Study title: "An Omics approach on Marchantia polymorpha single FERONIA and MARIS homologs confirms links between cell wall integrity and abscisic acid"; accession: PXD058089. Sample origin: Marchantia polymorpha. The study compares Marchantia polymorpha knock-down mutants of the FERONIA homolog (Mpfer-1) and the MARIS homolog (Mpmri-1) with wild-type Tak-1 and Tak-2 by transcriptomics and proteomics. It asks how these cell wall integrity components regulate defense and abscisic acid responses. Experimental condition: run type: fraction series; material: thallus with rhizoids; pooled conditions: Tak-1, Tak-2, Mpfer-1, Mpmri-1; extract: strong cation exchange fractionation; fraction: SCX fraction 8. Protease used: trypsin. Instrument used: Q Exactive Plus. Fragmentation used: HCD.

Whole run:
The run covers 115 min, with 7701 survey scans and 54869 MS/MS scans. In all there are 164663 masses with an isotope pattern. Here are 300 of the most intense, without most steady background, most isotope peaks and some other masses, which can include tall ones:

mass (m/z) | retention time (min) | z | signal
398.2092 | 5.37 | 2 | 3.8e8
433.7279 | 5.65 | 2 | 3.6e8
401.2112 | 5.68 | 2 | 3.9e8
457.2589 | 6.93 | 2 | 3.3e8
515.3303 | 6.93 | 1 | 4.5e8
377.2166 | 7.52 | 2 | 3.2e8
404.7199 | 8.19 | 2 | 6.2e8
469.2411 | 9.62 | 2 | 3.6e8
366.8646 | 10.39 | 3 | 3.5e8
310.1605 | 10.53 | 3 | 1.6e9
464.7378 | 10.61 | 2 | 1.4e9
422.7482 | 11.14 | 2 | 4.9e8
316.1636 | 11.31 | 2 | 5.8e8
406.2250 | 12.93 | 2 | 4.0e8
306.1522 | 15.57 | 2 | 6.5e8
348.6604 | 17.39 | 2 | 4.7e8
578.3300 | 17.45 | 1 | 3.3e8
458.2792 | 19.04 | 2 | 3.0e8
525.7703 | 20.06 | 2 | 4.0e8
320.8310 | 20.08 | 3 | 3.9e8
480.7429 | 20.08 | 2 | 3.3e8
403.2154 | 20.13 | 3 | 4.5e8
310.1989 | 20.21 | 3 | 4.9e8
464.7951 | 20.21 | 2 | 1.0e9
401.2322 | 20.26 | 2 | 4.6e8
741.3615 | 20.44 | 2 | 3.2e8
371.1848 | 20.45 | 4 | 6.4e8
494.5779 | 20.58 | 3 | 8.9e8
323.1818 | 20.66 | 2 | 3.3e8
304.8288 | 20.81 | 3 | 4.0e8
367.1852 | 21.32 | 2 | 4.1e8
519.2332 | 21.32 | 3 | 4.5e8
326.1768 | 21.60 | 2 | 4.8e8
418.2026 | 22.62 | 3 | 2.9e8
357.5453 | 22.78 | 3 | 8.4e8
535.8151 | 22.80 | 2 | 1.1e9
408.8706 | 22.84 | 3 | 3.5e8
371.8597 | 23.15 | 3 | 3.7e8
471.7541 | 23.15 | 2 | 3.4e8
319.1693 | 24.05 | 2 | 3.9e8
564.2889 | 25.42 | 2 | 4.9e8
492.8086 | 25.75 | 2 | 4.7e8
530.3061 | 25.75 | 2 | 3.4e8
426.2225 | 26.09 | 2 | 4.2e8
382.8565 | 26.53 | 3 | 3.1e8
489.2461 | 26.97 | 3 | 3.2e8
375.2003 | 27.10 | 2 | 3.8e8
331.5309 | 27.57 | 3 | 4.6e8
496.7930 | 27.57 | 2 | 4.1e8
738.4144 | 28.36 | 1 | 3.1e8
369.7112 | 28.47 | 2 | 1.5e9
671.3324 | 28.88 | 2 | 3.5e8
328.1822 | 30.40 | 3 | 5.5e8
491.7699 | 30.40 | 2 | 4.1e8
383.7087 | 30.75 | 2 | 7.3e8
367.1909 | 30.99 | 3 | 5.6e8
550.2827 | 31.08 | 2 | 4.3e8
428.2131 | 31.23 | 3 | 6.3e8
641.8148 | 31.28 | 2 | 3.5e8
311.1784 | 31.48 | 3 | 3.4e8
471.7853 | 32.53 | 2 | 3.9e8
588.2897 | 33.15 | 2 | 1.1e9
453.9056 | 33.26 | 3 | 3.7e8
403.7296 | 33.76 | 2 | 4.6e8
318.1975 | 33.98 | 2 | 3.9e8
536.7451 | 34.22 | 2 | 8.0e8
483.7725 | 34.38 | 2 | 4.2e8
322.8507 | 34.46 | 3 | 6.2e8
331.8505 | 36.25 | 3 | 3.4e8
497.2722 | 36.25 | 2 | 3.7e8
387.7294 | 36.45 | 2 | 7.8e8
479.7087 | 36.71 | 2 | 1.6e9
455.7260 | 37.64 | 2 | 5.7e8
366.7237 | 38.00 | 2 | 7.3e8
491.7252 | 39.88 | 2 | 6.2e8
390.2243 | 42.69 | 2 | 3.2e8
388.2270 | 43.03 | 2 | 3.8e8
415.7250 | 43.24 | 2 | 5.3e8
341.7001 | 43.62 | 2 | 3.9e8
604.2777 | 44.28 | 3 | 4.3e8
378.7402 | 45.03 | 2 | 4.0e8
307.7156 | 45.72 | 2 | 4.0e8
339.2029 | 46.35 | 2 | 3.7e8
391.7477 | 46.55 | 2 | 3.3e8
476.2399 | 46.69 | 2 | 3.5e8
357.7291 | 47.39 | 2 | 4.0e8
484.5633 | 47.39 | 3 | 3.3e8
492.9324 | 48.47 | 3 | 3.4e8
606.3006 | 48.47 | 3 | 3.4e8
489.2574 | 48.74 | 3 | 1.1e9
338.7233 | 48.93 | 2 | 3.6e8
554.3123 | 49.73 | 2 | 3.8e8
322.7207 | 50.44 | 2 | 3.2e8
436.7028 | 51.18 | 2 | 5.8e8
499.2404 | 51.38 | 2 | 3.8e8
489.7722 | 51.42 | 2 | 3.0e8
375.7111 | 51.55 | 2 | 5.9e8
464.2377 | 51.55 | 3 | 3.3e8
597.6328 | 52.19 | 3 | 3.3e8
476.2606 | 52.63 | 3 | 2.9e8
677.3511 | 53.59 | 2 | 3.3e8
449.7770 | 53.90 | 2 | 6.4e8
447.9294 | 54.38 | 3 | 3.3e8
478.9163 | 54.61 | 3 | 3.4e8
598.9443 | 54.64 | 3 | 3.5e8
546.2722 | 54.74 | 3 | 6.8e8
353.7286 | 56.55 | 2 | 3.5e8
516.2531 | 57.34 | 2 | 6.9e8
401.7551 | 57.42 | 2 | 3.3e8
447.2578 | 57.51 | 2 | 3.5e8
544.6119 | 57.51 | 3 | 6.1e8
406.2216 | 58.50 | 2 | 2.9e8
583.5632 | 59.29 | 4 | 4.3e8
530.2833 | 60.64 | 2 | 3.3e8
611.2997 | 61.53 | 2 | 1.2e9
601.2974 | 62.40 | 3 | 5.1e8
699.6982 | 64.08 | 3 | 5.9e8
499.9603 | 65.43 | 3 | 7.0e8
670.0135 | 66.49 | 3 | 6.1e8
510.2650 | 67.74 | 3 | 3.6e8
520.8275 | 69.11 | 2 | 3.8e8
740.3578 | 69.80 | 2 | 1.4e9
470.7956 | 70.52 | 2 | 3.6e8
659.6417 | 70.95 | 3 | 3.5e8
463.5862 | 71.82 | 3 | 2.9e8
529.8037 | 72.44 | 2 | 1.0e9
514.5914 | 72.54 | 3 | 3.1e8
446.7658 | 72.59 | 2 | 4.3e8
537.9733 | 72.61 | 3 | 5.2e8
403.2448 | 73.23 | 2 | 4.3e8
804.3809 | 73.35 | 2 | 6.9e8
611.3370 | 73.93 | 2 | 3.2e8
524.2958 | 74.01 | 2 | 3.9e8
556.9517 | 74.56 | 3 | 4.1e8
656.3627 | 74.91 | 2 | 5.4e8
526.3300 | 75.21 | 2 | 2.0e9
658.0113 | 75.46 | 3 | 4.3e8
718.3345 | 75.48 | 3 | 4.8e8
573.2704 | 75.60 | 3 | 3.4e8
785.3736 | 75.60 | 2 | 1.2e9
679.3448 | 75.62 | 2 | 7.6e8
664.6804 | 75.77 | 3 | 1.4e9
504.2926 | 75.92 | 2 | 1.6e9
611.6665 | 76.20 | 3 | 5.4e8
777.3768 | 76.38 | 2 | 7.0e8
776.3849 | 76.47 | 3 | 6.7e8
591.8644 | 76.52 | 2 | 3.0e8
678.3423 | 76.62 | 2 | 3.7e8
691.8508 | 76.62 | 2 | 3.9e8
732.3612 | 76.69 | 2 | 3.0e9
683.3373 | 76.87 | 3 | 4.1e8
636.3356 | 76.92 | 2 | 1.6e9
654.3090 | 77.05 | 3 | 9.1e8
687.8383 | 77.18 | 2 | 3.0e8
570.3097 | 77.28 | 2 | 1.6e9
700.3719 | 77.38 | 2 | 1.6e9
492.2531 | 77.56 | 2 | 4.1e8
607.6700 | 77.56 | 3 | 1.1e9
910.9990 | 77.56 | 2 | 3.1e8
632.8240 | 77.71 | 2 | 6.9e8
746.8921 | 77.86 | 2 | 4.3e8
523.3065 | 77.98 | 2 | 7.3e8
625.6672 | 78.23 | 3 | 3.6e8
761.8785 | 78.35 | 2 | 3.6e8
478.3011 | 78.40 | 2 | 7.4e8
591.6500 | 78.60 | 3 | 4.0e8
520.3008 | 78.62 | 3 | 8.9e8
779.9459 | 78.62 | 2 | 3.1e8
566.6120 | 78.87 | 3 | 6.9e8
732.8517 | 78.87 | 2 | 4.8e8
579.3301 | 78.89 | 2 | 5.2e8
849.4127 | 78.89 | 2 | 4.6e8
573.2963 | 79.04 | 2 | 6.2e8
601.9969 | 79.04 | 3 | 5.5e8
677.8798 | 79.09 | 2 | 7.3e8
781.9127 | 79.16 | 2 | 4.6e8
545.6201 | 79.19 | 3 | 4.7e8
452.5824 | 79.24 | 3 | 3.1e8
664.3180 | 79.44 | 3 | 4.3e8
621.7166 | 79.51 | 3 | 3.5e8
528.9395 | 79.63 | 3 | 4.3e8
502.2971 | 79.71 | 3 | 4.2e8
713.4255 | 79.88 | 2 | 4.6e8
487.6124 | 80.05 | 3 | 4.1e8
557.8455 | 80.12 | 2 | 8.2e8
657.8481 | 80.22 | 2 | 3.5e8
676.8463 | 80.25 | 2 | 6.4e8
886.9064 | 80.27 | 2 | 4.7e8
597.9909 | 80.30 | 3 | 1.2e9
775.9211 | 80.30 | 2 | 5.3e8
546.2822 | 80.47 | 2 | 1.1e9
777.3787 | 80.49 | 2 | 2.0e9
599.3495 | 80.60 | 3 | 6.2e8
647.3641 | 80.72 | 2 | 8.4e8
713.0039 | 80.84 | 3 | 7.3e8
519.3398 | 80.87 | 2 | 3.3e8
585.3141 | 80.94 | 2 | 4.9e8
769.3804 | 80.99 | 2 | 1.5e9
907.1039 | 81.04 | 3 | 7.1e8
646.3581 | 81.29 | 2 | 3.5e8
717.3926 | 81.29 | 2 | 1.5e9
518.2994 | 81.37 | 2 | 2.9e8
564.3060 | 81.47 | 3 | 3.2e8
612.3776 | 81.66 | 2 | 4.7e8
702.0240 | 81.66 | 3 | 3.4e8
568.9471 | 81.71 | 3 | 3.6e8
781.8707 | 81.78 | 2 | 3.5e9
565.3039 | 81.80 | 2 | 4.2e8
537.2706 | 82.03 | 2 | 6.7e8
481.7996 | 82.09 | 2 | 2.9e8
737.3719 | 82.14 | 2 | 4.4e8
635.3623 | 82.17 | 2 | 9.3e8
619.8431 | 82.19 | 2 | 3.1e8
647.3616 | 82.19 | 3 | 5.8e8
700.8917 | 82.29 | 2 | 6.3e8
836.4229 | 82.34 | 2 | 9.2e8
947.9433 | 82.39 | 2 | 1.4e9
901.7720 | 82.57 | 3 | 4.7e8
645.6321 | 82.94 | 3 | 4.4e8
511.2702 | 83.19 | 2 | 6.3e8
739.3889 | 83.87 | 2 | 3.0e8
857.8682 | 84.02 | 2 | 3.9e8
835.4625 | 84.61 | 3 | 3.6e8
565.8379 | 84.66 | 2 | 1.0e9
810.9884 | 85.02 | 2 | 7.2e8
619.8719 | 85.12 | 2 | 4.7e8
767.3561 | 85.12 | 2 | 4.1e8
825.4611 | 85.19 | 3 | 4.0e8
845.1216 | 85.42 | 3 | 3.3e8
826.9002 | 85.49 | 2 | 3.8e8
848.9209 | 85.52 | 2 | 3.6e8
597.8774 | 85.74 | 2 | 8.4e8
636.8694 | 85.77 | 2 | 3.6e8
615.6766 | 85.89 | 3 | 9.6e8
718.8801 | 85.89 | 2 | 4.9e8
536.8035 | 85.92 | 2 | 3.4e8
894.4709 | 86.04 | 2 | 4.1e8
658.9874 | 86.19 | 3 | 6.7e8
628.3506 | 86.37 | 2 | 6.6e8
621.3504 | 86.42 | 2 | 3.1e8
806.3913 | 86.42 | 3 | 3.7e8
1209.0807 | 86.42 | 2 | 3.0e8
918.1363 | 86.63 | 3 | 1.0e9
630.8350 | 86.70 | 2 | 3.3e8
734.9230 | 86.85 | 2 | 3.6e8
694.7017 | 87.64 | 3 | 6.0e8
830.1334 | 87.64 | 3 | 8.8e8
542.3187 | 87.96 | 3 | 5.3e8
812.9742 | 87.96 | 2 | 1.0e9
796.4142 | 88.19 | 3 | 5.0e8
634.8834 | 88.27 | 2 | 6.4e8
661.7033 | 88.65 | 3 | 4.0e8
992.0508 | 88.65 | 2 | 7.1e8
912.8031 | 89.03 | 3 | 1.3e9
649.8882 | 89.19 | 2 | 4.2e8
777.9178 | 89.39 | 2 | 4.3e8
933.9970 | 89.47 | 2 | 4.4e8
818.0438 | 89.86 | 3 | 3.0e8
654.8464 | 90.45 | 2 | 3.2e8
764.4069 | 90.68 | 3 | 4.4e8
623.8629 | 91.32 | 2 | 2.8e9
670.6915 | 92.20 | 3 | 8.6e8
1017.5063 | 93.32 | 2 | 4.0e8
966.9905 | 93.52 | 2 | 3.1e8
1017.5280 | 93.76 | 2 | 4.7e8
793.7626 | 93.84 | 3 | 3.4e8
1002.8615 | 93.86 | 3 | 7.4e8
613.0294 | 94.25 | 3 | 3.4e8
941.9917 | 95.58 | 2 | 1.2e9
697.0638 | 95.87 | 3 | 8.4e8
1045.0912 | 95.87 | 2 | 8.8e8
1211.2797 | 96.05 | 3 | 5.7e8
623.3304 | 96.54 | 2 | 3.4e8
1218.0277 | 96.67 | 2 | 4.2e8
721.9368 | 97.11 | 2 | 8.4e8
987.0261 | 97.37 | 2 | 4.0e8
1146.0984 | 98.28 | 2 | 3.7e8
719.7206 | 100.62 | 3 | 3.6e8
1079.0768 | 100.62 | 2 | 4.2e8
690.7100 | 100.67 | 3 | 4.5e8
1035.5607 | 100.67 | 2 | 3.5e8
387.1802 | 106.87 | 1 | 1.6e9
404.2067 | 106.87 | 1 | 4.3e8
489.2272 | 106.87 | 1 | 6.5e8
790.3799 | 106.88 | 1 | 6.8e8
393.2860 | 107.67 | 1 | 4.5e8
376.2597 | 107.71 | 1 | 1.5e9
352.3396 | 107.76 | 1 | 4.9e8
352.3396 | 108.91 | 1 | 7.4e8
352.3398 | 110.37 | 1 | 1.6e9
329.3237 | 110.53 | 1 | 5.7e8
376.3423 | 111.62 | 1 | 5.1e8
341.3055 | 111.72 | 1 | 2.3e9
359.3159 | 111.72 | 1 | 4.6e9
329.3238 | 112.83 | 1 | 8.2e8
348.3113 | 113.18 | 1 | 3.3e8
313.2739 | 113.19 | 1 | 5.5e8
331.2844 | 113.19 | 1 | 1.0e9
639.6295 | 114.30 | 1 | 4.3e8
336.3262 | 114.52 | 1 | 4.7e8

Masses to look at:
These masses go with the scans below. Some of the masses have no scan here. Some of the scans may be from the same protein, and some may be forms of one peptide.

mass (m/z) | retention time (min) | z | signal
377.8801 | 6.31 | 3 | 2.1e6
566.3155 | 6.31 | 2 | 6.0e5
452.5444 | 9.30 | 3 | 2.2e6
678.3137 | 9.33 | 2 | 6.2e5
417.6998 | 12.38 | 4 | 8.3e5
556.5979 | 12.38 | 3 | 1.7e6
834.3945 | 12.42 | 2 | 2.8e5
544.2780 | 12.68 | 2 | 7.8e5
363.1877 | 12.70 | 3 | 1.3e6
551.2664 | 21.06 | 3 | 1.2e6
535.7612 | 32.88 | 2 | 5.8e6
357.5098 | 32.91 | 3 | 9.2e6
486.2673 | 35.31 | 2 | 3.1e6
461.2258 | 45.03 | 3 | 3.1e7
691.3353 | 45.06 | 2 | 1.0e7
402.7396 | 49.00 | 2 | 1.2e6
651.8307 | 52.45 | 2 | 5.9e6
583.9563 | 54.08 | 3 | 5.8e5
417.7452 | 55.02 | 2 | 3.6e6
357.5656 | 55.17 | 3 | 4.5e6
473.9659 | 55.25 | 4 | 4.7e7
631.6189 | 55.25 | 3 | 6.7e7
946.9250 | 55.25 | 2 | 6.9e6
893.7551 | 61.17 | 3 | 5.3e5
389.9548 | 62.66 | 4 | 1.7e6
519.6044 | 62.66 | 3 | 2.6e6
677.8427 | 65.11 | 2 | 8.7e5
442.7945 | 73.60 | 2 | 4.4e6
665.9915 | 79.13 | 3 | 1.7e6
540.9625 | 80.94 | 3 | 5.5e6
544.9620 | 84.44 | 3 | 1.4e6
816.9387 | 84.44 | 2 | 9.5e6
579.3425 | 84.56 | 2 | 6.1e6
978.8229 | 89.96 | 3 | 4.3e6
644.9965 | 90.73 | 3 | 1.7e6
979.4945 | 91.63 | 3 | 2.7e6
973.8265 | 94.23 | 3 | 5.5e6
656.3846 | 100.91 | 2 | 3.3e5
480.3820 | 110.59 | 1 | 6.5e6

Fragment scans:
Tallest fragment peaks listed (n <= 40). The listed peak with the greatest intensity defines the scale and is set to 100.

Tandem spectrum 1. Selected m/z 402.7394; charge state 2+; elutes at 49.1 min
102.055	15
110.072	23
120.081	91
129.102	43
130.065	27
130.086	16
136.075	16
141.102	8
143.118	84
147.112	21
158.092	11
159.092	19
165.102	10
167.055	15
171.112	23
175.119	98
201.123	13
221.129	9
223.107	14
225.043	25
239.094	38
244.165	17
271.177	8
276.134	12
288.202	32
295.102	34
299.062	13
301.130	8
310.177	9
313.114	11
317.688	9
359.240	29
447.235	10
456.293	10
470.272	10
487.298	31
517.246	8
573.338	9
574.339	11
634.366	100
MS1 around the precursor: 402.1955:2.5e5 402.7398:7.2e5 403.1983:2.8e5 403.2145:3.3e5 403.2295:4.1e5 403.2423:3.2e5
Explained peaks: imm. F (120.081); a2 (143.118); y1-NH3 (158.092); b2 (171.112); y1 (175.119); y2-NH3 (271.177); internal-FQ (276.134); y2 (288.202); y5²⁺ (317.688); y3 (359.240); y4-NH3 (470.272); y4 (487.298); y5 (634.366)
Match: AVFQALR
Assignment confidence: 0.99

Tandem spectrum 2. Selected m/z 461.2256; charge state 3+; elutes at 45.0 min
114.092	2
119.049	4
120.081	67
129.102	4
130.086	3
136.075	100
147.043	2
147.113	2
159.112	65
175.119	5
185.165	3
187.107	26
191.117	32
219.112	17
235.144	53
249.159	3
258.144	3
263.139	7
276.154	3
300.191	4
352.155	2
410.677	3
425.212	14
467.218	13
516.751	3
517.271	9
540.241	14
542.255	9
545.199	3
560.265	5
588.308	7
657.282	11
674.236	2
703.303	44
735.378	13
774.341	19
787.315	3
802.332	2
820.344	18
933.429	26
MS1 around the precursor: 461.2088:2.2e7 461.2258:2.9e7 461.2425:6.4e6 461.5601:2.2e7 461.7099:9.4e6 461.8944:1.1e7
Explained peaks: y1-H2O (129.102); y1-NH3 (130.086); imm. Y (136.075); y1 (147.113); internal-VS-CO (159.112); internal-VS (187.107); a2 (235.144); y2-H2O (258.144); b2 (263.139); y2 (276.154); internal-SVL (300.191); y6²⁺ (410.677); y7²⁺ (467.218); y8²⁺ (516.751); y4 (542.255); internal-YDHE (545.199); y9²⁺ (560.265); y5 (657.282); y6-H2O (802.332); y6 (820.344); y7 (933.429)
Match: YVSVLYDHEEK
Assignment confidence: 0.99
Likely interfering peptide: FAYDSYR [z=2] - y1 (175.119); b2 (219.112); y3 (425.212); y4 (540.241); y5 (703.303); y6 (774.341)

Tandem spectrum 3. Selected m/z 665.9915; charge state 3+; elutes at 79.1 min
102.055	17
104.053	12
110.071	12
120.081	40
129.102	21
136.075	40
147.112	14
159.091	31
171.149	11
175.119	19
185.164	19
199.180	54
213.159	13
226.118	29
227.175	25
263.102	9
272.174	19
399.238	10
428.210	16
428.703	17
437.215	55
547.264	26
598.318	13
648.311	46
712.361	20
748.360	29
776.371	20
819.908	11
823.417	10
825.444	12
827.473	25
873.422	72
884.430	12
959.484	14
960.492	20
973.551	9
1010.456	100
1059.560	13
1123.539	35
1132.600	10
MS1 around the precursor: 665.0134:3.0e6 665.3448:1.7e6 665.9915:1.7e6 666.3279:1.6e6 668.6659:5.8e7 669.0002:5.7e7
Explained peaks: imm. E (102.055); imm. M (104.053); imm. F (120.081); imm. Y (136.075); y1 (175.119); internal-PQ (226.118); internal-DF (263.102); y2 (272.174); y8-H2O²⁺ (428.210); y8-NH3²⁺ (428.703); y8²⁺ (437.215); y5 (547.264); y6 (648.311); b6 (748.360); y7 (776.371); y8 (873.422); b8 (1010.456); b9 (1123.539)
Match: YRAEIDFDLPQTGSMPR
Assignment confidence: 0.99

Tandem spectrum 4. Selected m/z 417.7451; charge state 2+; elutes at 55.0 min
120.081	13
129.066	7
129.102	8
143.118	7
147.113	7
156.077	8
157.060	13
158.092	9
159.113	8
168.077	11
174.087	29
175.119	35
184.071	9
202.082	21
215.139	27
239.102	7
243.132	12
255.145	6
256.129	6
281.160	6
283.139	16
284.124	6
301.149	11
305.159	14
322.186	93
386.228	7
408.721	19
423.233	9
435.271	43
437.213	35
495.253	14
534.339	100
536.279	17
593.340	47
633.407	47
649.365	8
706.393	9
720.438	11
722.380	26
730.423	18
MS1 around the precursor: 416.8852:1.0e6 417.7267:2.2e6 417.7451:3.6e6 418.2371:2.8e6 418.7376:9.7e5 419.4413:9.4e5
Explained peaks: imm. F (120.081); y1-NH3 (158.092); a2 (174.087); y1 (175.119); b2-H2O (184.071); b2 (202.082); b3-H2O (283.139); b3-NH3 (284.124); b3 (301.149); y2-NH3 (305.159); y2 (322.186); y3 (435.271); y4 (534.339); y5 (633.407); y6 (720.438)
Match: NSVVLFR
Assignment confidence: 0.99

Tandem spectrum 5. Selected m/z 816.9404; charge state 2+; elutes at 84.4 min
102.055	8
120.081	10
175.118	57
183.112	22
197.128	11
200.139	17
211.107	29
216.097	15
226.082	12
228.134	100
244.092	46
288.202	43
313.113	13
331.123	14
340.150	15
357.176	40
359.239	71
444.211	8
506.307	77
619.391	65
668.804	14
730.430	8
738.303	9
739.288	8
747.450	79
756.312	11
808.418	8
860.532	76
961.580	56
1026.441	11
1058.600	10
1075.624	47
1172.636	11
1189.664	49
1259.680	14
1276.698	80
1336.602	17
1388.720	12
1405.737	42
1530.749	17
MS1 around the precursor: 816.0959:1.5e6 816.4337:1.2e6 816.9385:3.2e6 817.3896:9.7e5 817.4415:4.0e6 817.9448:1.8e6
Explained peaks: imm. E (102.055); imm. F (120.081); y1 (175.118); a2 (200.139); b2-NH3 (211.107); internal-NT (216.097); internal-NE-H2O (226.082); b2 (228.134); internal-NE (244.092); y2 (288.202); internal-NES-H2O (313.113); internal-NES (331.123); b3-NH3 (340.150); b3 (357.176); y3 (359.239); b4 (444.211); y4 (506.307); y5 (619.391); y6 (747.450); b7-NH3 (756.312); precursor-NH3²⁺ (808.418); y7 (860.532); y8 (961.580); y9-NH3 (1058.600); y9 (1075.624); y10-NH3 (1172.636); y10 (1189.664); y11-NH3 (1259.680); y11 (1276.698); y12-NH3 (1388.720); y12 (1405.737)
Match: INESNNTLQLFALR
Assignment confidence: 0.99

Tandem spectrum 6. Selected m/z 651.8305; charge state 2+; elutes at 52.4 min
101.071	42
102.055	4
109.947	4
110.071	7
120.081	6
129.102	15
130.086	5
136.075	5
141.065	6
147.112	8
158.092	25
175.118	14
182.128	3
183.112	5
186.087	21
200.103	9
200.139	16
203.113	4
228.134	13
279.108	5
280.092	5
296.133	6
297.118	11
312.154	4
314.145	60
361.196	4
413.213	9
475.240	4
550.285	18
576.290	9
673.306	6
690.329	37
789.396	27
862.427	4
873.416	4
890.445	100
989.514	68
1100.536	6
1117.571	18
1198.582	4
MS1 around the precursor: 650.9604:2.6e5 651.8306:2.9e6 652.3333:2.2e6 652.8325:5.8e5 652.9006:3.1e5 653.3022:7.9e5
Explained peaks: imm. Q (101.071); a2 (158.092); y1 (175.118); b2 (186.087); internal-AQ (200.103); internal-QV-CO (200.139); internal-QV (228.134); b3-H2O (296.133); b3-NH3 (297.118); b3 (314.145); y2 (361.196); b4 (413.213); y3 (475.240); y9-H2O²⁺ (550.285); y4 (576.290); y5-NH3 (673.306); y5 (690.329); y6 (789.396); y7-NH3 (873.416); y7 (890.445); y8 (989.514); y9-NH3 (1100.536); y9 (1117.571)
Match: NAQVTVNTNWR
Assignment confidence: 0.99

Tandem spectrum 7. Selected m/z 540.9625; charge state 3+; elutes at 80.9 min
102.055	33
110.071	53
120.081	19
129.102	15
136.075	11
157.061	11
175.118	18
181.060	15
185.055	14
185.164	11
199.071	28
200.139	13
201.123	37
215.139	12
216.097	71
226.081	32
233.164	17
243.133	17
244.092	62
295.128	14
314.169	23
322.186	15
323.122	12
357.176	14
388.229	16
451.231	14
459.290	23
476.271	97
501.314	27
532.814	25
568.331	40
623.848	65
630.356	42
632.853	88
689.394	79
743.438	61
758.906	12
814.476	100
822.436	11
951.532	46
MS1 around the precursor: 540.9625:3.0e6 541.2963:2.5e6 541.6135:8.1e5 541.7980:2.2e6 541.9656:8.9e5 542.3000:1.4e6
Explained peaks: imm. E (102.055); imm. H (110.071); y1 (175.118); internal-EI-CO (215.139); a2 (216.097); b2-H2O (226.081); internal-EI (243.133); b2 (244.092); internal-IEA (314.169); internal-ALH (322.186); b3 (357.176); y3 (388.229); internal-EALH (451.231); y8²⁺ (476.271); y4 (501.314); y9²⁺ (532.814); y10²⁺ (568.331); y11-H2O²⁺ (623.848); y5 (630.356); y11²⁺ (632.853); y12²⁺ (689.394); y6 (743.438); y7 (814.476); y8 (951.532)
Match: NEIEALHALELNVR
Assignment confidence: 0.99

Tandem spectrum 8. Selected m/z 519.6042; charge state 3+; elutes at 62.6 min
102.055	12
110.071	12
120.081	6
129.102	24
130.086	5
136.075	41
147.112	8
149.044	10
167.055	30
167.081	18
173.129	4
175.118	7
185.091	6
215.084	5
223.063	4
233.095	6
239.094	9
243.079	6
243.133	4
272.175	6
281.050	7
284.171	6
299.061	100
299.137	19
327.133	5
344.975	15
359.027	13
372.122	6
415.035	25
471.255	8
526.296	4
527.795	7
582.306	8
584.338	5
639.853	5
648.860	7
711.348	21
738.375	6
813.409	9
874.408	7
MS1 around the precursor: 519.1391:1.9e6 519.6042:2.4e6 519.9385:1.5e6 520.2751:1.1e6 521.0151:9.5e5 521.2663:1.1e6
Explained peaks: a1 (102.055); imm. H (110.071); y1-H2O (129.102); y1-NH3 (130.086); y1 (147.112); a2 (233.095); b2-H2O (243.079); y2 (284.171); b3-H2O (372.122); y8²⁺ (471.255); y4 (526.296); y9²⁺ (527.795); y10²⁺ (584.338); y11-H2O²⁺ (639.853); y11²⁺ (648.860); y7 (813.409)
Match: EMELLKDTAELHK
Assignment confidence: 0.99

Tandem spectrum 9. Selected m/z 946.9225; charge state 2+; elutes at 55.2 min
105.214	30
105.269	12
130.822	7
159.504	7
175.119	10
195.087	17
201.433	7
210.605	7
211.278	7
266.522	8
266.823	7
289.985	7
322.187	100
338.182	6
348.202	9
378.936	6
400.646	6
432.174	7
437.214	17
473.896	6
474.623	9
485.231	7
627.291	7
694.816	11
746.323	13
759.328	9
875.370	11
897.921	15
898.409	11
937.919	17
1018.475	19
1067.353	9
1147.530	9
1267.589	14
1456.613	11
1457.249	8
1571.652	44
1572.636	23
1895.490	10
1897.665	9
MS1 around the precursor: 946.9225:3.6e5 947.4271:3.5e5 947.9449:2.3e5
Explained peaks: y1 (175.119); internal-HG (195.087); y2 (322.187); y3 (437.214); y11²⁺ (694.816); y6 (746.323); y12²⁺ (759.328); y7 (875.370); precursor-H2O²⁺ (937.919); b8 (1018.475); b9 (1147.530); b12 (1456.613); b13 (1571.652)
Match: VFEEIREDEHGDDFR
Assignment confidence: 0.99

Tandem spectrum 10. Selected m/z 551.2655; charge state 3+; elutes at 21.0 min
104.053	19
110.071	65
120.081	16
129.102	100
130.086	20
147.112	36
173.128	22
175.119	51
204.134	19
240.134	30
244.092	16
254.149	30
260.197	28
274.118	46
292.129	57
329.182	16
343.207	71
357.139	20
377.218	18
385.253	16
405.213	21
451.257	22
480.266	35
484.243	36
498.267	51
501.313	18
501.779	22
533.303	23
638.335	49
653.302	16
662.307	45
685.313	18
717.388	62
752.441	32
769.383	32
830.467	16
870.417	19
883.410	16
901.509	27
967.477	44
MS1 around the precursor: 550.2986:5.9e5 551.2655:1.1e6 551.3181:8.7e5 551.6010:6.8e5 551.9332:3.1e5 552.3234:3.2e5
Explained peaks: imm. M (104.053); imm. H (110.071); y1 (175.119); b2-H2O (240.134); b3 (329.182); y3 (343.207); internal-PDGS (357.139); y4 (480.266); y9²⁺ (484.243); y6 (638.335); y13-H2O²⁺ (653.302); y13²⁺ (662.307); b7 (685.313); y7 (769.383); y8 (870.417); b9 (883.410); y9 (967.477)
Match: KEAPDGSPTMSAHPAR
Assignment confidence: 0.99

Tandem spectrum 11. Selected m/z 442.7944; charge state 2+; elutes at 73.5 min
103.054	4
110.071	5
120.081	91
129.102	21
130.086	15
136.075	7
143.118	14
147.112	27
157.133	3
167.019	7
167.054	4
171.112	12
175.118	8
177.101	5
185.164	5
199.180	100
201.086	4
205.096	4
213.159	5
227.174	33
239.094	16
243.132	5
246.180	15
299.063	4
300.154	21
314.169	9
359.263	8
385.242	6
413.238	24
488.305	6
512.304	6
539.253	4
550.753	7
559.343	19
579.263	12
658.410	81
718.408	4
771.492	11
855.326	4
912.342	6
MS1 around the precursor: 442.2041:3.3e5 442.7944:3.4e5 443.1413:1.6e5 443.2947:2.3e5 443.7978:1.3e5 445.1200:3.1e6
Explained peaks: y1-H2O (129.102); y1-NH3 (130.086); internal-VA-CO (143.118); y1 (147.112); internal-VA (171.112); internal-IV-CO (185.164); a2 (199.180); internal-AE (201.086); internal-IV (213.159); b2 (227.174); internal-EL (243.132); y2 (246.180); internal-VAE (300.154); internal-AEL (314.169); y3 (359.263); internal-IVAE (413.238); y4 (488.305); y5 (559.343); y6 (658.410); y7 (771.492)
Match: LIVAELVK
Assignment confidence: 0.99

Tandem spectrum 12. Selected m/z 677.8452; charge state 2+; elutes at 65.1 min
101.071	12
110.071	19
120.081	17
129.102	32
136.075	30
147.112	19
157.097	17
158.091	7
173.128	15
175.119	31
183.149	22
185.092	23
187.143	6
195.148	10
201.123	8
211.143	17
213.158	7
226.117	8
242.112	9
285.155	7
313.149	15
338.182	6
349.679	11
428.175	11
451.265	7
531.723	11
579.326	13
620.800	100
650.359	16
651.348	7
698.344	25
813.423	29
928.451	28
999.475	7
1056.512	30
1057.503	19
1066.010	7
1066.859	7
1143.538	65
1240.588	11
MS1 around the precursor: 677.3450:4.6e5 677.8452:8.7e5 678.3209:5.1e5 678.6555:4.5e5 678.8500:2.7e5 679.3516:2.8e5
Explained peaks: imm. Q (101.071); imm. Y (136.075); internal-PS-CO (157.097); y1-NH3 (158.091); y1 (175.119); a2 (183.149); internal-PS (185.092); b2 (211.143); internal-PSG (242.112); internal-PSGA (313.149); y2 (338.182); internal-PSGAD (428.175); y3 (451.265); y4 (579.326); y11²⁺ (620.800); y5 (650.359); y6 (813.423); y7 (928.451); y8 (999.475); y9 (1056.512); y10 (1143.538); y11 (1240.588)
Match: IPSGADYAQIYR as its M+1 isotope
Assignment confidence: 0.99

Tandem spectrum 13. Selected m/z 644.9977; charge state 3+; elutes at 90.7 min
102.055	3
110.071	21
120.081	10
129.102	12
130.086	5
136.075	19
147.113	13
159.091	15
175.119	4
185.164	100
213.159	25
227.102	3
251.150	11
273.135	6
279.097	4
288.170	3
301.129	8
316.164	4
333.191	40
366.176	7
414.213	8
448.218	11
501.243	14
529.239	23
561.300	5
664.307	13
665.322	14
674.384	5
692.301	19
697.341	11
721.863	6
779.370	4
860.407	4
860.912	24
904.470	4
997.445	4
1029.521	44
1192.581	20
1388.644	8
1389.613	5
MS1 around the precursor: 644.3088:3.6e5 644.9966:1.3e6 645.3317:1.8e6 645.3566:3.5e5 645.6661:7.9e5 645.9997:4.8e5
Explained peaks: imm. E (102.055); imm. H (110.071); y1-H2O (129.102); y1-NH3 (130.086); imm. Y (136.075); y1 (147.113); imm. W (159.091); a2 (185.164); b2 (213.159); internal-PE (227.102); internal-LH (251.150); internal-HY-CO (273.135); internal-YD (279.097); internal-HY (301.129); y2-NH3 (316.164); y2 (333.191); internal-DLH (366.176); internal-LHY (414.213); y3 (448.218); internal-YDLH (529.239); y4 (561.300); y10²⁺ (665.322); y5 (674.384); internal-PEELLD (697.341); y11²⁺ (721.863); y12²⁺ (779.370); y13²⁺ (860.912); y8 (1029.521); y9 (1192.581)
Match: LVYDLHYPEELLDWK
Assignment confidence: 0.99

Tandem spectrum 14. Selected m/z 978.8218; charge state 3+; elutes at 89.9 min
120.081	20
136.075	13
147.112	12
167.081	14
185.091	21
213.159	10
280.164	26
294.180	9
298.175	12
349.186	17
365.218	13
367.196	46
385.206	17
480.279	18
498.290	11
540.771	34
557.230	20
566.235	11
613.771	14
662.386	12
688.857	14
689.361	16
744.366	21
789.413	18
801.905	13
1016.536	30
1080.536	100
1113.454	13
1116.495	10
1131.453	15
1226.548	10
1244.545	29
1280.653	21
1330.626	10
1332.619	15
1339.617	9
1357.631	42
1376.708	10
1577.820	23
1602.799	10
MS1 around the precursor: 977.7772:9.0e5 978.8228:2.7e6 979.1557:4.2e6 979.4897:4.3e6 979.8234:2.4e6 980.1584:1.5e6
Explained peaks: imm. F (120.081); imm. Y (136.075); y1 (147.112); internal-PS-H2O (167.081); internal-PS (185.091); internal-IPS-H2O (280.164); y2 (294.180); internal-IPS (298.175); y3 (365.218); internal-PSIS (385.206); internal-PSISL (498.290); y10²⁺ (540.771); b9-H2O²⁺ (557.230); b9²⁺ (566.235); b10-H2O²⁺ (613.771); y6 (662.386); y13-NH3²⁺ (688.857); y13-NH3²⁺ M+1 (689.361); y15²⁺ (789.413); y10-CH4SO (1016.536); y10 (1080.536); b9-H2O (1113.454); b9 (1131.453); b10 (1244.545); y12 (1280.653); b11-H2O (1339.617); b11 (1357.631); y13-NH3 (1376.708); y15 (1577.820)
Match: YAYKDEEMTLIPSISLPSM(ox)SPTVAFK
Assignment confidence: 0.90

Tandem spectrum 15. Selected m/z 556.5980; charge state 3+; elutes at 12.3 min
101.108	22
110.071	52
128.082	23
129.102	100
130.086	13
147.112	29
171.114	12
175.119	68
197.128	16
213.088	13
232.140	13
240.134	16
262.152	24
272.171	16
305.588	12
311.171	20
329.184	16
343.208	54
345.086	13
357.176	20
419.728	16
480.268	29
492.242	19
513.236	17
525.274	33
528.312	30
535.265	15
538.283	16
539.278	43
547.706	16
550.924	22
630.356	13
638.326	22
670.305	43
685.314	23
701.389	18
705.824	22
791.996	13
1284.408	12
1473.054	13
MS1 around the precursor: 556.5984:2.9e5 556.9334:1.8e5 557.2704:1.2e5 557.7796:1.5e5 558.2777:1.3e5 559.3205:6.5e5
Relative to scan 10, the neutral mass is about 16.00 Da heavier. Recurring here: scan 10's b3, b7, y1, y3 and y4. Moved by the same mass, divided by the ion's charge: scan 10's y9²⁺ to 492.242, y13²⁺ to 670.305.
Explained peaks: a1 (101.108); imm. H (110.071); y1 (175.119); internal-PD (213.088); b2-H2O (240.134); b3-H2O (311.171); b3 (329.184); y3 (343.208); y4 (480.268); y9²⁺ (492.242); precursor-CH4SO³⁺ (535.265); precursor-NH3³⁺ (550.924); y13²⁺ (670.305); b7 (685.314); y14²⁺ (705.824)
Match: KEAPDGSPTM(ox)SAHPAR
Assignment confidence: 0.90

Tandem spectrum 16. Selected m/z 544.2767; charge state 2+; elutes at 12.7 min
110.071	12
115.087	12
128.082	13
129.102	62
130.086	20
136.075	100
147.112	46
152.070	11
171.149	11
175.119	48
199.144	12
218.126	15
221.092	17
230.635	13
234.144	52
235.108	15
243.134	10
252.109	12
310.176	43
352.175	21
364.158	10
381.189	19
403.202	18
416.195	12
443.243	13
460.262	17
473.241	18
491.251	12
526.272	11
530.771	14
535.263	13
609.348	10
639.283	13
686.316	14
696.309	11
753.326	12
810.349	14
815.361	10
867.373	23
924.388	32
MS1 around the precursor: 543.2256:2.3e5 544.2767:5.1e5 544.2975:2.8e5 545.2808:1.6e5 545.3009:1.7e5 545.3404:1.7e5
Explained peaks: a2 (115.087); y1 (175.119); y6²⁺ (352.175); y3-NH3 (443.243); y3 (460.262); y8²⁺ (473.241); precursor-H2O²⁺ (535.263); y6-NH3 (686.316); y7-NH3 (815.361)
Match: AALEAGDRER
Assignment confidence: 0.90

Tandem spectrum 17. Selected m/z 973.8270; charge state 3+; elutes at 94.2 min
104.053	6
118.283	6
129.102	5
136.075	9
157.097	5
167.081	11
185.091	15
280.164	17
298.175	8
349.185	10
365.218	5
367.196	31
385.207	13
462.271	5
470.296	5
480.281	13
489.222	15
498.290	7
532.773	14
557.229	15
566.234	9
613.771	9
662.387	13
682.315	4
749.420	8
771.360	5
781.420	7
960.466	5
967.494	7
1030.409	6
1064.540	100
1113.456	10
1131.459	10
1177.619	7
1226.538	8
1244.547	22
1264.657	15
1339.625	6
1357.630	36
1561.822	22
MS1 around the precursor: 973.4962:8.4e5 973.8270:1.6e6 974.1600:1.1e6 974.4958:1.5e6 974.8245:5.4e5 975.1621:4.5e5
Explained peaks: imm. M (104.053); y1-H2O (129.102); imm. Y (136.075); internal-PS-CO (157.097); internal-PS-H2O (167.081); internal-PS (185.091); internal-IPS-H2O (280.164); internal-IPS (298.175); y3 (365.218); internal-PSIS (385.207); internal-PSISL (498.290); y10²⁺ (532.773); b9-H2O²⁺ (557.229); b9²⁺ (566.234); b10-H2O²⁺ (613.771); y6 (662.387); y7 (749.420); b13²⁺ (771.360); y15²⁺ (781.420); y9 (967.494); b8 (1030.409); y10 (1064.540); b9-H2O (1113.456); b9 (1131.459); y11 (1177.619); b10-H2O (1226.538); b10 (1244.547); y12 (1264.657); b11-H2O (1339.625); b11 (1357.630); y15 (1561.822)
Match: YAYKDEEMTLIPSISLPSMSPTVAFK as its M+1 isotope
Assignment confidence: 0.90

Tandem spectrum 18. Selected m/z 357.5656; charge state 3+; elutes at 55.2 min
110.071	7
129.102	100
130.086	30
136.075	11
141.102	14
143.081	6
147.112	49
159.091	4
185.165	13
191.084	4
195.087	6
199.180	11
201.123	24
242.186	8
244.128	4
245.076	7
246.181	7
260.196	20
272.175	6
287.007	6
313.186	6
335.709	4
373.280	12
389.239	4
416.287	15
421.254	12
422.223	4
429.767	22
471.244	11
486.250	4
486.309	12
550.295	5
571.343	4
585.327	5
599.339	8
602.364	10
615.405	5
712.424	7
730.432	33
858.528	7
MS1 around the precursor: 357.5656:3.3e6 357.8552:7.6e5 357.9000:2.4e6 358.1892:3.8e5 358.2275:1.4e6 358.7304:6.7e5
Explained peaks: y1-H2O (129.102); y1-NH3 (130.086); y1 (147.112); a2 (185.165); y2-H2O (242.186); internal-KD (244.128); internal-DE (245.076); y2 (260.196); y3 (373.280); y7-NH3²⁺ (421.254); y7²⁺ (429.767); internal-DELL (471.244); y8²⁺ (486.309); b5 (585.327); y5 (615.405); y6-H2O (712.424); y6 (730.432); y7 (858.528)
Match: VLKDELLIK
Assignment confidence: 0.99

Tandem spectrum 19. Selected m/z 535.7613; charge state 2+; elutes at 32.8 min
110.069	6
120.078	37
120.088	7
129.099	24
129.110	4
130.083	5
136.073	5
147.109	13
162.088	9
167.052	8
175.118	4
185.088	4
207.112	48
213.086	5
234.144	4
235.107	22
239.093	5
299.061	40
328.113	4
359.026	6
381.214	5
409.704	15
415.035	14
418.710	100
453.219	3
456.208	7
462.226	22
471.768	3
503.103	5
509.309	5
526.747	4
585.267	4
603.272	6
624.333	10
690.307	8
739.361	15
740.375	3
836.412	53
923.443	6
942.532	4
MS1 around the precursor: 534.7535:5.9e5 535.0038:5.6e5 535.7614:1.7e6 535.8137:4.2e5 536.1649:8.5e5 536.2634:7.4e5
Explained peaks: imm. F (120.078); a2 (207.112); internal-PD (213.086); y2 (234.144); b2 (235.107); internal-PDD (328.113); y3 (381.214); y7-H2O²⁺ (409.704); y7²⁺ (418.710); y8-H2O²⁺ (453.219); internal-PDDK (456.208); y8²⁺ (462.226); y4 (509.309); internal-PDDKF (603.272); y5 (624.333); b6 (690.307); y6 (739.361); y7 (836.412); y8 (923.443)
Match: FSPDDKFSK
Assignment confidence: 0.99

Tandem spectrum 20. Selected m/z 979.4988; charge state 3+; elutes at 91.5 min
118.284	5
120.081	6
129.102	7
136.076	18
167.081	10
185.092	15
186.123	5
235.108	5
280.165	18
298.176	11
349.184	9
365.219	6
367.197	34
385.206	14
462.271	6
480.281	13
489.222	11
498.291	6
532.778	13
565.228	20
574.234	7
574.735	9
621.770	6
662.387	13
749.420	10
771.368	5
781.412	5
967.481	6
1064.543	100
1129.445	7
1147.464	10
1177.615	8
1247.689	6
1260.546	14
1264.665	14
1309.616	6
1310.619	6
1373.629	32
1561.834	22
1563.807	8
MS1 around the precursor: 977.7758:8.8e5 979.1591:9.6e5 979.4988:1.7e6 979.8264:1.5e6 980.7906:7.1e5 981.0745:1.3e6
Explained peaks: imm. F (120.081); y1-H2O (129.102); imm. Y (136.076); internal-PS-H2O (167.081); internal-PS (185.092); b2 (235.108); internal-IPS-H2O (280.165); internal-IPS (298.176); y3 (365.219); internal-PSIS (385.206); internal-PSISL (498.291); y10²⁺ (532.778); b9-H2O²⁺ (565.228); b9²⁺ (574.234); b9²⁺ M+1 (574.735); b10-H2O²⁺ (621.770); y6 (662.387); y7 (749.420); y15²⁺ (781.412); y9 (967.481); y10 (1064.543); b9-H2O (1129.445); b9 (1147.464); y11 (1177.615); b10 (1260.546); y12 (1264.665); b11 (1373.629); y15 (1561.834)
Match: YAYKDEEM(ox)TLIPSISLPSMSPTVAFK as its M+2 isotope
Assignment confidence: 0.90

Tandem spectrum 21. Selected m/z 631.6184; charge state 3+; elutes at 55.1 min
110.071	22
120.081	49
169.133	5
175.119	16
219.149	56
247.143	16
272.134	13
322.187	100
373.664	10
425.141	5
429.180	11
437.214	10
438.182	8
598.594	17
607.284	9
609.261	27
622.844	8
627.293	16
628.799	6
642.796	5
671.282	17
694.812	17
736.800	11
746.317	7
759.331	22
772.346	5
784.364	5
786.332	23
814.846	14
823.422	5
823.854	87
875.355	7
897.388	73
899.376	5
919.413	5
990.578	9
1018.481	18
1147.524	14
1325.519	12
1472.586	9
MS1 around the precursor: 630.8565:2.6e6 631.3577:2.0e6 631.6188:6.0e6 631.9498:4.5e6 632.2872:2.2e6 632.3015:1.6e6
Same neutral mass as scan 9, in a different charge state and at about the same time. Shared peaks include scan 9's b9, y1, y2, y3, y6, y7, y11²⁺ and y12²⁺.
Explained peaks: imm. H (110.071); imm. F (120.081); y1 (175.119); a2 (219.149); b2 (247.143); y2 (322.187); y6²⁺ (373.664); internal-HGDD (425.141); y7-H2O²⁺ (429.180); y3 (437.214); y7²⁺ (438.182); y14³⁺ (598.594); y5 (609.261); b10²⁺ (642.796); y11²⁺ (694.812); y6 (746.317); y12²⁺ (759.331); b13²⁺ (786.332); y13-H2O²⁺ (814.846); y13²⁺ (823.854); y7 (875.355); y14²⁺ (897.388); b8 (1018.481); b9 (1147.524)
Match: VFEEIREDEHGDDFR
Assignment confidence: 0.99

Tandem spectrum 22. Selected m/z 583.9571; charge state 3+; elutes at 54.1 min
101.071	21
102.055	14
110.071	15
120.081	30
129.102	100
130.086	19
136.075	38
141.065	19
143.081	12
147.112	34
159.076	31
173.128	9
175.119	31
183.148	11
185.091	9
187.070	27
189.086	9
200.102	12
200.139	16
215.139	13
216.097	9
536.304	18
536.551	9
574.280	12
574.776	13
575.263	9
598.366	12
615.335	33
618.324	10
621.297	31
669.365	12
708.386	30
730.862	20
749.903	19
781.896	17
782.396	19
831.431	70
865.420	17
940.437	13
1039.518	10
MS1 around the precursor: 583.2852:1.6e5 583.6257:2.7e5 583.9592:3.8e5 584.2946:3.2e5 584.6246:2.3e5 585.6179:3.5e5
Explained peaks: imm. Q (101.071); imm. E (102.055); imm. F (120.081); a2 (159.076); y1 (175.119); b2 (187.070); y11²⁺ (615.335); y5 (621.297); y13²⁺ (708.386); y14-CH4SO²⁺ (749.903); y14²⁺ (781.896); y14²⁺ M+1 (782.396); y7 (831.431)
Match: GEM(ox)SVAQAKPLPSFDR as its M+1 isotope
Assignment confidence: 0.75

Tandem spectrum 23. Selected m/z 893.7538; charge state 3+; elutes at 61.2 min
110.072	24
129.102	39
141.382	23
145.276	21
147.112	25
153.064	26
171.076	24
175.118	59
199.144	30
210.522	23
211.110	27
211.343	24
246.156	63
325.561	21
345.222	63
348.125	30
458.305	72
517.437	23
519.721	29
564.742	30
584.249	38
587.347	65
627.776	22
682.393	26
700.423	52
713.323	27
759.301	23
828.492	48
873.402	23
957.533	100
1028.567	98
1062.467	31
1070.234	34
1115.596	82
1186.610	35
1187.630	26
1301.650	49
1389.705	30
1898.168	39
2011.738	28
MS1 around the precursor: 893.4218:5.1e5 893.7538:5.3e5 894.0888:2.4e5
Explained peaks: imm. H (110.072); y1 (175.118); y2 (246.156); y3 (345.222); y4 (458.305); b12-NH3²⁺ (564.742); b5 (584.249); y5 (587.347); y6 (700.423); y7 (828.492); y8 (957.533); y9 (1028.567); y10 (1115.596); y12 (1301.650)
Match: NGFHQAGSSSTAGSSDASAEQIEIVAR as its M+2 isotope
Assignment confidence: 0.85

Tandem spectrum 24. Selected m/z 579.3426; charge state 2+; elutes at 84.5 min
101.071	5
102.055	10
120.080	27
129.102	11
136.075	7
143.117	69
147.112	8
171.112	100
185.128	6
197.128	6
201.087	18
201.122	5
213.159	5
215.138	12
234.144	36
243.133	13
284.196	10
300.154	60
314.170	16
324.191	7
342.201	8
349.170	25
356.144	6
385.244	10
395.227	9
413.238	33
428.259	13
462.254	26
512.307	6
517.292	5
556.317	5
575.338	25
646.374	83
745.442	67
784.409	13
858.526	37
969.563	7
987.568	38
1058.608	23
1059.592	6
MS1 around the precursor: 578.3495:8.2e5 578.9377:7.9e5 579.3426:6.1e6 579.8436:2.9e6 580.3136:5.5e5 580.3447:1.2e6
Explained peaks: imm. E (102.055); y1-H2O (129.102); a2 (143.117); y1 (147.112); b2 (171.112); internal-AL (185.128); internal-AE (201.087); internal-LV (213.159); internal-EL-CO (215.138); y2 (234.144); internal-EL (243.133); internal-LVA (284.196); b3 (300.154); internal-AEL (314.170); internal-ELV-H2O (324.191); internal-ELV (342.201); y3 (349.170); a4 (385.244); b4-H2O (395.227); b4 (413.238); y4 (462.254); b5 (512.307); y5 (575.338); y6 (646.374); y7 (745.442); y8 (858.526); y9-H2O (969.563); y9 (987.568); y10 (1058.608)
Match: VAELVALLDSK
Assignment confidence: 0.99

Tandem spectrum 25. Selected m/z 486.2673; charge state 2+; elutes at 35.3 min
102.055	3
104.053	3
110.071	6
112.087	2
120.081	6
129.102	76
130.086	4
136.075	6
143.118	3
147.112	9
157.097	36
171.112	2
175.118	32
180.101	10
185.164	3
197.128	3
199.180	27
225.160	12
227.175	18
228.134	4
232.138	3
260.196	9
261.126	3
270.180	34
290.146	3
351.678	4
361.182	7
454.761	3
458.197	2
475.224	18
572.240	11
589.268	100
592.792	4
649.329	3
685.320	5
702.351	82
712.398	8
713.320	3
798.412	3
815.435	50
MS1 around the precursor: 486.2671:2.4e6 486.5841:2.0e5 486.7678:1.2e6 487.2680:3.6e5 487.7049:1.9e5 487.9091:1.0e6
Explained peaks: imm. R-NH3 (112.087); a2 (129.102); b2 (157.097); y1 (175.118); internal-LL-CO (199.180); internal-LL (227.175); internal-LN (228.134); b3 (270.180); y2 (290.146); y6²⁺ (351.678); y3 (361.182); y4-NH3 (458.197); y4 (475.224); y5-NH3 (572.240); y5 (589.268); y6-NH3 (685.320); y6 (702.351); y7-NH3 (798.412); y7 (815.435)
Match: GVLLNNADR
Assignment confidence: 0.99

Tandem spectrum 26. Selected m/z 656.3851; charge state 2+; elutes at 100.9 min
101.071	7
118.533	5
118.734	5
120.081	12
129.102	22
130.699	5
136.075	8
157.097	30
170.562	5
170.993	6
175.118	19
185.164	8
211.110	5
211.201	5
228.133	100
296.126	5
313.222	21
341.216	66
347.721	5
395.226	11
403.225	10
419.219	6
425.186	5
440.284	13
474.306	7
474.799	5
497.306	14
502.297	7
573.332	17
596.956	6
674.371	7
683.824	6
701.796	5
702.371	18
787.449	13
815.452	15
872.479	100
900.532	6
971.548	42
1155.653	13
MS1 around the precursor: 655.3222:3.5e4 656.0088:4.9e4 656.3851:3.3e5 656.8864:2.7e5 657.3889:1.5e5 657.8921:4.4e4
Explained peaks: y1 (175.118); b3 (228.133); a4 (313.222); b4 (341.216); y3 (403.225); b5 (440.284); y6 (702.371); y8 (872.479); y9 (971.548)
Match: LGGLVAVIGELDR
Assignment confidence: 0.99

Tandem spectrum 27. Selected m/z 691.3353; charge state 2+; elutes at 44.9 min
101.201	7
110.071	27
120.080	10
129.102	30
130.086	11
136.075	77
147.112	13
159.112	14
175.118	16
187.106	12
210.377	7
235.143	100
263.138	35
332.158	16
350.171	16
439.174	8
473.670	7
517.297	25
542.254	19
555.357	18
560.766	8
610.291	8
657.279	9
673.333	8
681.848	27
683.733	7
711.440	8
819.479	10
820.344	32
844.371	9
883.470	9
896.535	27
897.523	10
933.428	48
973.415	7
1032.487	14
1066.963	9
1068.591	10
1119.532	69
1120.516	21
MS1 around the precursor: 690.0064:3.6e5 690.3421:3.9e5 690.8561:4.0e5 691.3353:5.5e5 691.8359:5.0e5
Same neutral mass as scan 2, in a different charge state and at about the same time. The peaks in common include scan 2's b2, y1, y4, y5, y6 and y7.
Explained peaks: imm. H (110.071); y1-H2O (129.102); y1-NH3 (130.086); imm. Y (136.075); y1 (147.112); internal-VS-CO (159.112); internal-VS (187.106); a2 (235.143); b2 (263.138); b3-H2O (332.158); b3 (350.171); y4 (542.254); y5 (657.279); y6 (820.344); y7 (933.428); y8 (1032.487); y9 (1119.532)
Match: YVSVLYDHEEK
Assignment confidence: 0.99

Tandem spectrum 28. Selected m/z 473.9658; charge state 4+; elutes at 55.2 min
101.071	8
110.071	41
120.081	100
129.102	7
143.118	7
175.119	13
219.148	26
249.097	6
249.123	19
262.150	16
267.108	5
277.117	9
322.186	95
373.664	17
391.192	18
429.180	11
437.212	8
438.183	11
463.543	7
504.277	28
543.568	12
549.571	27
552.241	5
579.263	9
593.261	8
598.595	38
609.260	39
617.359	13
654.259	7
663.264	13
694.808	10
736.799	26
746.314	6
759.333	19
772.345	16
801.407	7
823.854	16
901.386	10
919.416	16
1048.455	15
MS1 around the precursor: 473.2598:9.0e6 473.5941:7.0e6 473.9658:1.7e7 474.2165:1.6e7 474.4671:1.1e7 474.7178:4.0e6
The same neutral mass as scan 21, at another charge and at about the same time. Recurring here: that scan's y5, y6, y6²⁺, y7²⁺, y11²⁺, y12²⁺, y13²⁺ and y14³⁺.
Explained peaks: imm. H (110.071); imm. F (120.081); y1 (175.119); a2 (219.148); internal-EH-H2O (249.097); internal-FE-CO (249.123); internal-EH (267.108); internal-FE (277.117); y2 (322.186); y6²⁺ (373.664); y7-H2O²⁺ (429.180); y3 (437.212); y7²⁺ (438.183); y11³⁺ (463.543); y13³⁺ (549.571); y4 (552.241); y14³⁺ (598.595); y5 (609.260); y11²⁺ (694.808); y6 (746.314); y12²⁺ (759.333); y13²⁺ (823.854)
Match: VFEEIREDEHGDDFR
Assignment confidence: 0.99
Likely interfering peptide: KTDALGSQLLESR [z=3] - y2 (262.150); y3 (391.192); y4 (504.277); y5 (617.359); b8 (801.407)

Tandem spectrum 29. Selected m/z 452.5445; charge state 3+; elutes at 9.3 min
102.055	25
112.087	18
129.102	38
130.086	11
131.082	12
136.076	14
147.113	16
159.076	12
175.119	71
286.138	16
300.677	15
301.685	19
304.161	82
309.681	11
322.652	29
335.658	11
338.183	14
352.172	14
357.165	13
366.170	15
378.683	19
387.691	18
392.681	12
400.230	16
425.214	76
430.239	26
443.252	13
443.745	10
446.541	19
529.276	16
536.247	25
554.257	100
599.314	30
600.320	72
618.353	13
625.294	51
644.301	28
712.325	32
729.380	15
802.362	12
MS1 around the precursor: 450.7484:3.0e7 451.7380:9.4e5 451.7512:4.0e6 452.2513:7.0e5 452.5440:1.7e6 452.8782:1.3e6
Explained peaks: imm. E (102.055); imm. R-NH3 (112.087); internal-SA-CO (131.082); imm. Y (136.076); internal-SA (159.076); y1 (175.119); b5²⁺ (322.652); y2 (338.183); b6-H2O²⁺ (357.165); b6²⁺ (366.170); b7-H2O²⁺ (392.681); b3 (400.230); y3 (425.214); precursor-H2O³⁺ (446.541); b4 (529.276); y4-H2O (536.247); y4 (554.257); y5 (625.294); b5 (644.301); y6 (712.325); b7 (802.362)
Match: RKDEDSAESYR
Assignment confidence: 0.99

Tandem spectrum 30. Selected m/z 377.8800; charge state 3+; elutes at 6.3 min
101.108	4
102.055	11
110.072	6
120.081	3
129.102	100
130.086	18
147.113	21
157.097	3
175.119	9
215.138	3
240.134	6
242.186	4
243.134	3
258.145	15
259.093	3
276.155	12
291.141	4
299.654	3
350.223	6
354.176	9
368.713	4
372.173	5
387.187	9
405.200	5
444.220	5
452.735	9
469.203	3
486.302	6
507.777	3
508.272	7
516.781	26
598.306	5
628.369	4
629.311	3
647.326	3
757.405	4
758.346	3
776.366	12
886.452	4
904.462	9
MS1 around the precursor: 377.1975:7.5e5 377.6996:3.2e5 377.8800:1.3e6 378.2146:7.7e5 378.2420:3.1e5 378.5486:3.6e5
Explained peaks: imm. K (101.108); imm. E (102.055); y1-H2O (129.102); y1-NH3 (130.086); y1 (147.113); internal-EL-CO (215.138); internal-EL (243.134); y2-H2O (258.145); internal-EE (259.093); y2 (276.155); internal-EEL (372.173); y3-H2O (387.187); y3 (405.200); y7-NH3²⁺ (444.220); y7²⁺ (452.735); y8-H2O²⁺ (507.777); y8-NH3²⁺ (508.272); y8²⁺ (516.781); y5-H2O (629.311); y5 (647.326); y6 (776.366); y7-H2O (886.452); y7 (904.462)
Match: VKKEELEEK
Assignment confidence: 0.99

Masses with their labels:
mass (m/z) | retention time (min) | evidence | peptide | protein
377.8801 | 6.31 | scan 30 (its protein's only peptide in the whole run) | VKKEELEEK | Uncharacterized protein (A0A176W499) (rests on one peptide)
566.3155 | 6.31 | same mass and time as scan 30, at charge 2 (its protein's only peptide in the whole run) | VKKEELEEK | Uncharacterized protein (A0A176W499) (rests on one peptide)
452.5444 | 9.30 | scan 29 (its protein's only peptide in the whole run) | RKDEDSAESYR | Signal recognition particle 14 kDa protein (A0A176VYC3) (rests on one peptide)
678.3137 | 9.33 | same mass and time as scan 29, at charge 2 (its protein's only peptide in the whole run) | RKDEDSAESYR | Signal recognition particle 14 kDa protein (A0A176VYC3) (rests on one peptide)
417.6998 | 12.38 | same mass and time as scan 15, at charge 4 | KEAPDGSPTM(ox)SAHPAR | Nucleolar protein 10 (A0A2R6WKJ1)
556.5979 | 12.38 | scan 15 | KEAPDGSPTM(ox)SAHPAR | Nucleolar protein 10 (A0A2R6WKJ1)
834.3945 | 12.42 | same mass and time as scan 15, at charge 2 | KEAPDGSPTM(ox)SAHPAR | Nucleolar protein 10 (A0A2R6WKJ1)
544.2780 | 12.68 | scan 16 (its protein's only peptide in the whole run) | AALEAGDRER | J domain-containing protein (A0AAF6BY48) (rests on one peptide)
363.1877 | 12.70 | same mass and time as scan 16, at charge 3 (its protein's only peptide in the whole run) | AALEAGDRER | J domain-containing protein (A0AAF6BY48) (rests on one peptide)
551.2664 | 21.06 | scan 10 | KEAPDGSPTMSAHPAR | Nucleolar protein 10 (A0A2R6WKJ1)
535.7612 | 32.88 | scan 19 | FSPDDKFSK | Nucleolar protein 10 (A0A2R6WKJ1)
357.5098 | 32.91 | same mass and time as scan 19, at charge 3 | FSPDDKFSK | Nucleolar protein 10 (A0A2R6WKJ1)
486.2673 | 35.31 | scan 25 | GVLLNNADR | heme oxygenase (biliverdin-producing) (A0A176VTB3)
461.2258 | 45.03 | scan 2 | YVSVLYDHEEK | Uncharacterized protein (A0A176W6R4)
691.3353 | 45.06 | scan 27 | YVSVLYDHEEK | Uncharacterized protein (A0A176W6R4)
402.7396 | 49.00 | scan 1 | AVFQALR | heme oxygenase (biliverdin-producing) (A0A176VTB3)
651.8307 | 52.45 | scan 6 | NAQVTVNTNWR | Uncharacterized protein (A0A176W6R4)
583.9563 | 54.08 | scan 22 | GEM(ox)SVAQAKPLPSFDR as its M+1 isotope (uncertain) | heme oxygenase (biliverdin-producing) (A0A176VTB3), if the peptide is right
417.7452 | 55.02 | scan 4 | NSVVLFR | Uncharacterized protein (A0A176W6R4)
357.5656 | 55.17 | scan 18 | VLKDELLIK | SET domain-containing protein (A0AAF6BXE5)
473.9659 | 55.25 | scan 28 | VFEEIREDEHGDDFR | Uncharacterized protein (A0A176W6R4)
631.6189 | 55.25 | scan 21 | VFEEIREDEHGDDFR | Uncharacterized protein (A0A176W6R4)
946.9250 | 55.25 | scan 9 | VFEEIREDEHGDDFR | Uncharacterized protein (A0A176W6R4)
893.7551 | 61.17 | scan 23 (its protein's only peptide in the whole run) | NGFHQAGSSSTAGSSDASAEQIEIVAR as its M+2 isotope | J domain-containing protein (A0AAF6BY48) (rests on one peptide)
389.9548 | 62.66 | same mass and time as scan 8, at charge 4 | EMELLKDTAELHK | 5'-nucleotidase (A0AAF6BUH6)
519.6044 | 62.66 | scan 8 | EMELLKDTAELHK | 5'-nucleotidase (A0AAF6BUH6)
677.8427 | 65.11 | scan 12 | IPSGADYAQIYR as its M+1 isotope | 5'-nucleotidase (A0AAF6BUH6)
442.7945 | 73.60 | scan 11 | LIVAELVK | Tr-type G domain-containing protein (A0A176VJH9)
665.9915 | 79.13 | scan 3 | YRAEIDFDLPQTGSMPR | Uncharacterized protein (A0A176W6R4)
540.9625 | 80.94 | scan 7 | NEIEALHALELNVR | SET domain-containing protein (A0AAF6BXE5)
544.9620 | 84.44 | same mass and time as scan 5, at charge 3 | INESNNTLQLFALR | SET domain-containing protein (A0AAF6BXE5)
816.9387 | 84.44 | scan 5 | INESNNTLQLFALR | SET domain-containing protein (A0AAF6BXE5)
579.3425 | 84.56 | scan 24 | VAELVALLDSK | Tr-type G domain-containing protein (A0A176VJH9)
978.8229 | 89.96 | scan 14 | YAYKDEEMTLIPSISLPSM(ox)SPTVAFK | Uncharacterized protein (A0A176W6R4)
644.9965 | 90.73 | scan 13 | LVYDLHYPEELLDWK | 5'-nucleotidase (A0AAF6BUH6)
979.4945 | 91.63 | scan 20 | YAYKDEEM(ox)TLIPSISLPSMSPTVAFK as its M+2 isotope | Uncharacterized protein (A0A176W6R4)
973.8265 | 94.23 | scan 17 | YAYKDEEMTLIPSISLPSMSPTVAFK as its M+1 isotope | Uncharacterized protein (A0A176W6R4)
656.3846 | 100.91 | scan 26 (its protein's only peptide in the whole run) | LGGLVAVIGELDR | Nucleotide exchange factor Fes1 domain-containing protein (A0AAF6BED4) (rests on one peptide)
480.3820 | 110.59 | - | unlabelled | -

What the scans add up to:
- Scans 1 and 25: 2 peptides of heme oxygenase (biliverdin-producing) (AXG93_1660s1130, A0A176VTB3). These scans cover residues 94-102 and 229-235 of its 437 residues. Scan 22 may belong here too.
- Scans 2, 3, 4, 6, 9, 14, 17, 20, 21, 27 and 28: 6 peptides of Uncharacterized protein (AXG93_638s1410, A0A176W6R4). These scans cover residues 111-132, 160-176, 188-202, 232-257 and 337-343 of its 350 residues.
- Scans 5, 7 and 18: 3 peptides of SET domain-containing protein (Mp_7g08420, A0AAF6BXE5). These scans cover residues 22-30, 104-117 and 366-379 of its 551 residues.
- Scans 8, 12 and 13: 3 peptides of 5'-nucleotidase (Mp_6g21370, A0AAF6BUH6). These scans cover residues 198-212, 302-313 and 515-527 of its 651 residues.
- Scans 10, 15 and 19: 2 peptides of Nucleolar protein 10 (MARPO_0081s0079, A0A2R6WKJ1). These scans cover residues 19-43 of its 64 residues.
- Scans 11 and 24: 2 peptides of Tr-type G domain-containing protein (AXG93_948s1190, A0A176VJH9). These scans cover residues 481-488 and 605-615 of its 678 residues.
- Scans 16 and 23: 2 peptides of J domain-containing protein (Mp_7g10540, A0AAF6BY48). These scans cover residues 17-26 and 88-114 of its 367 residues.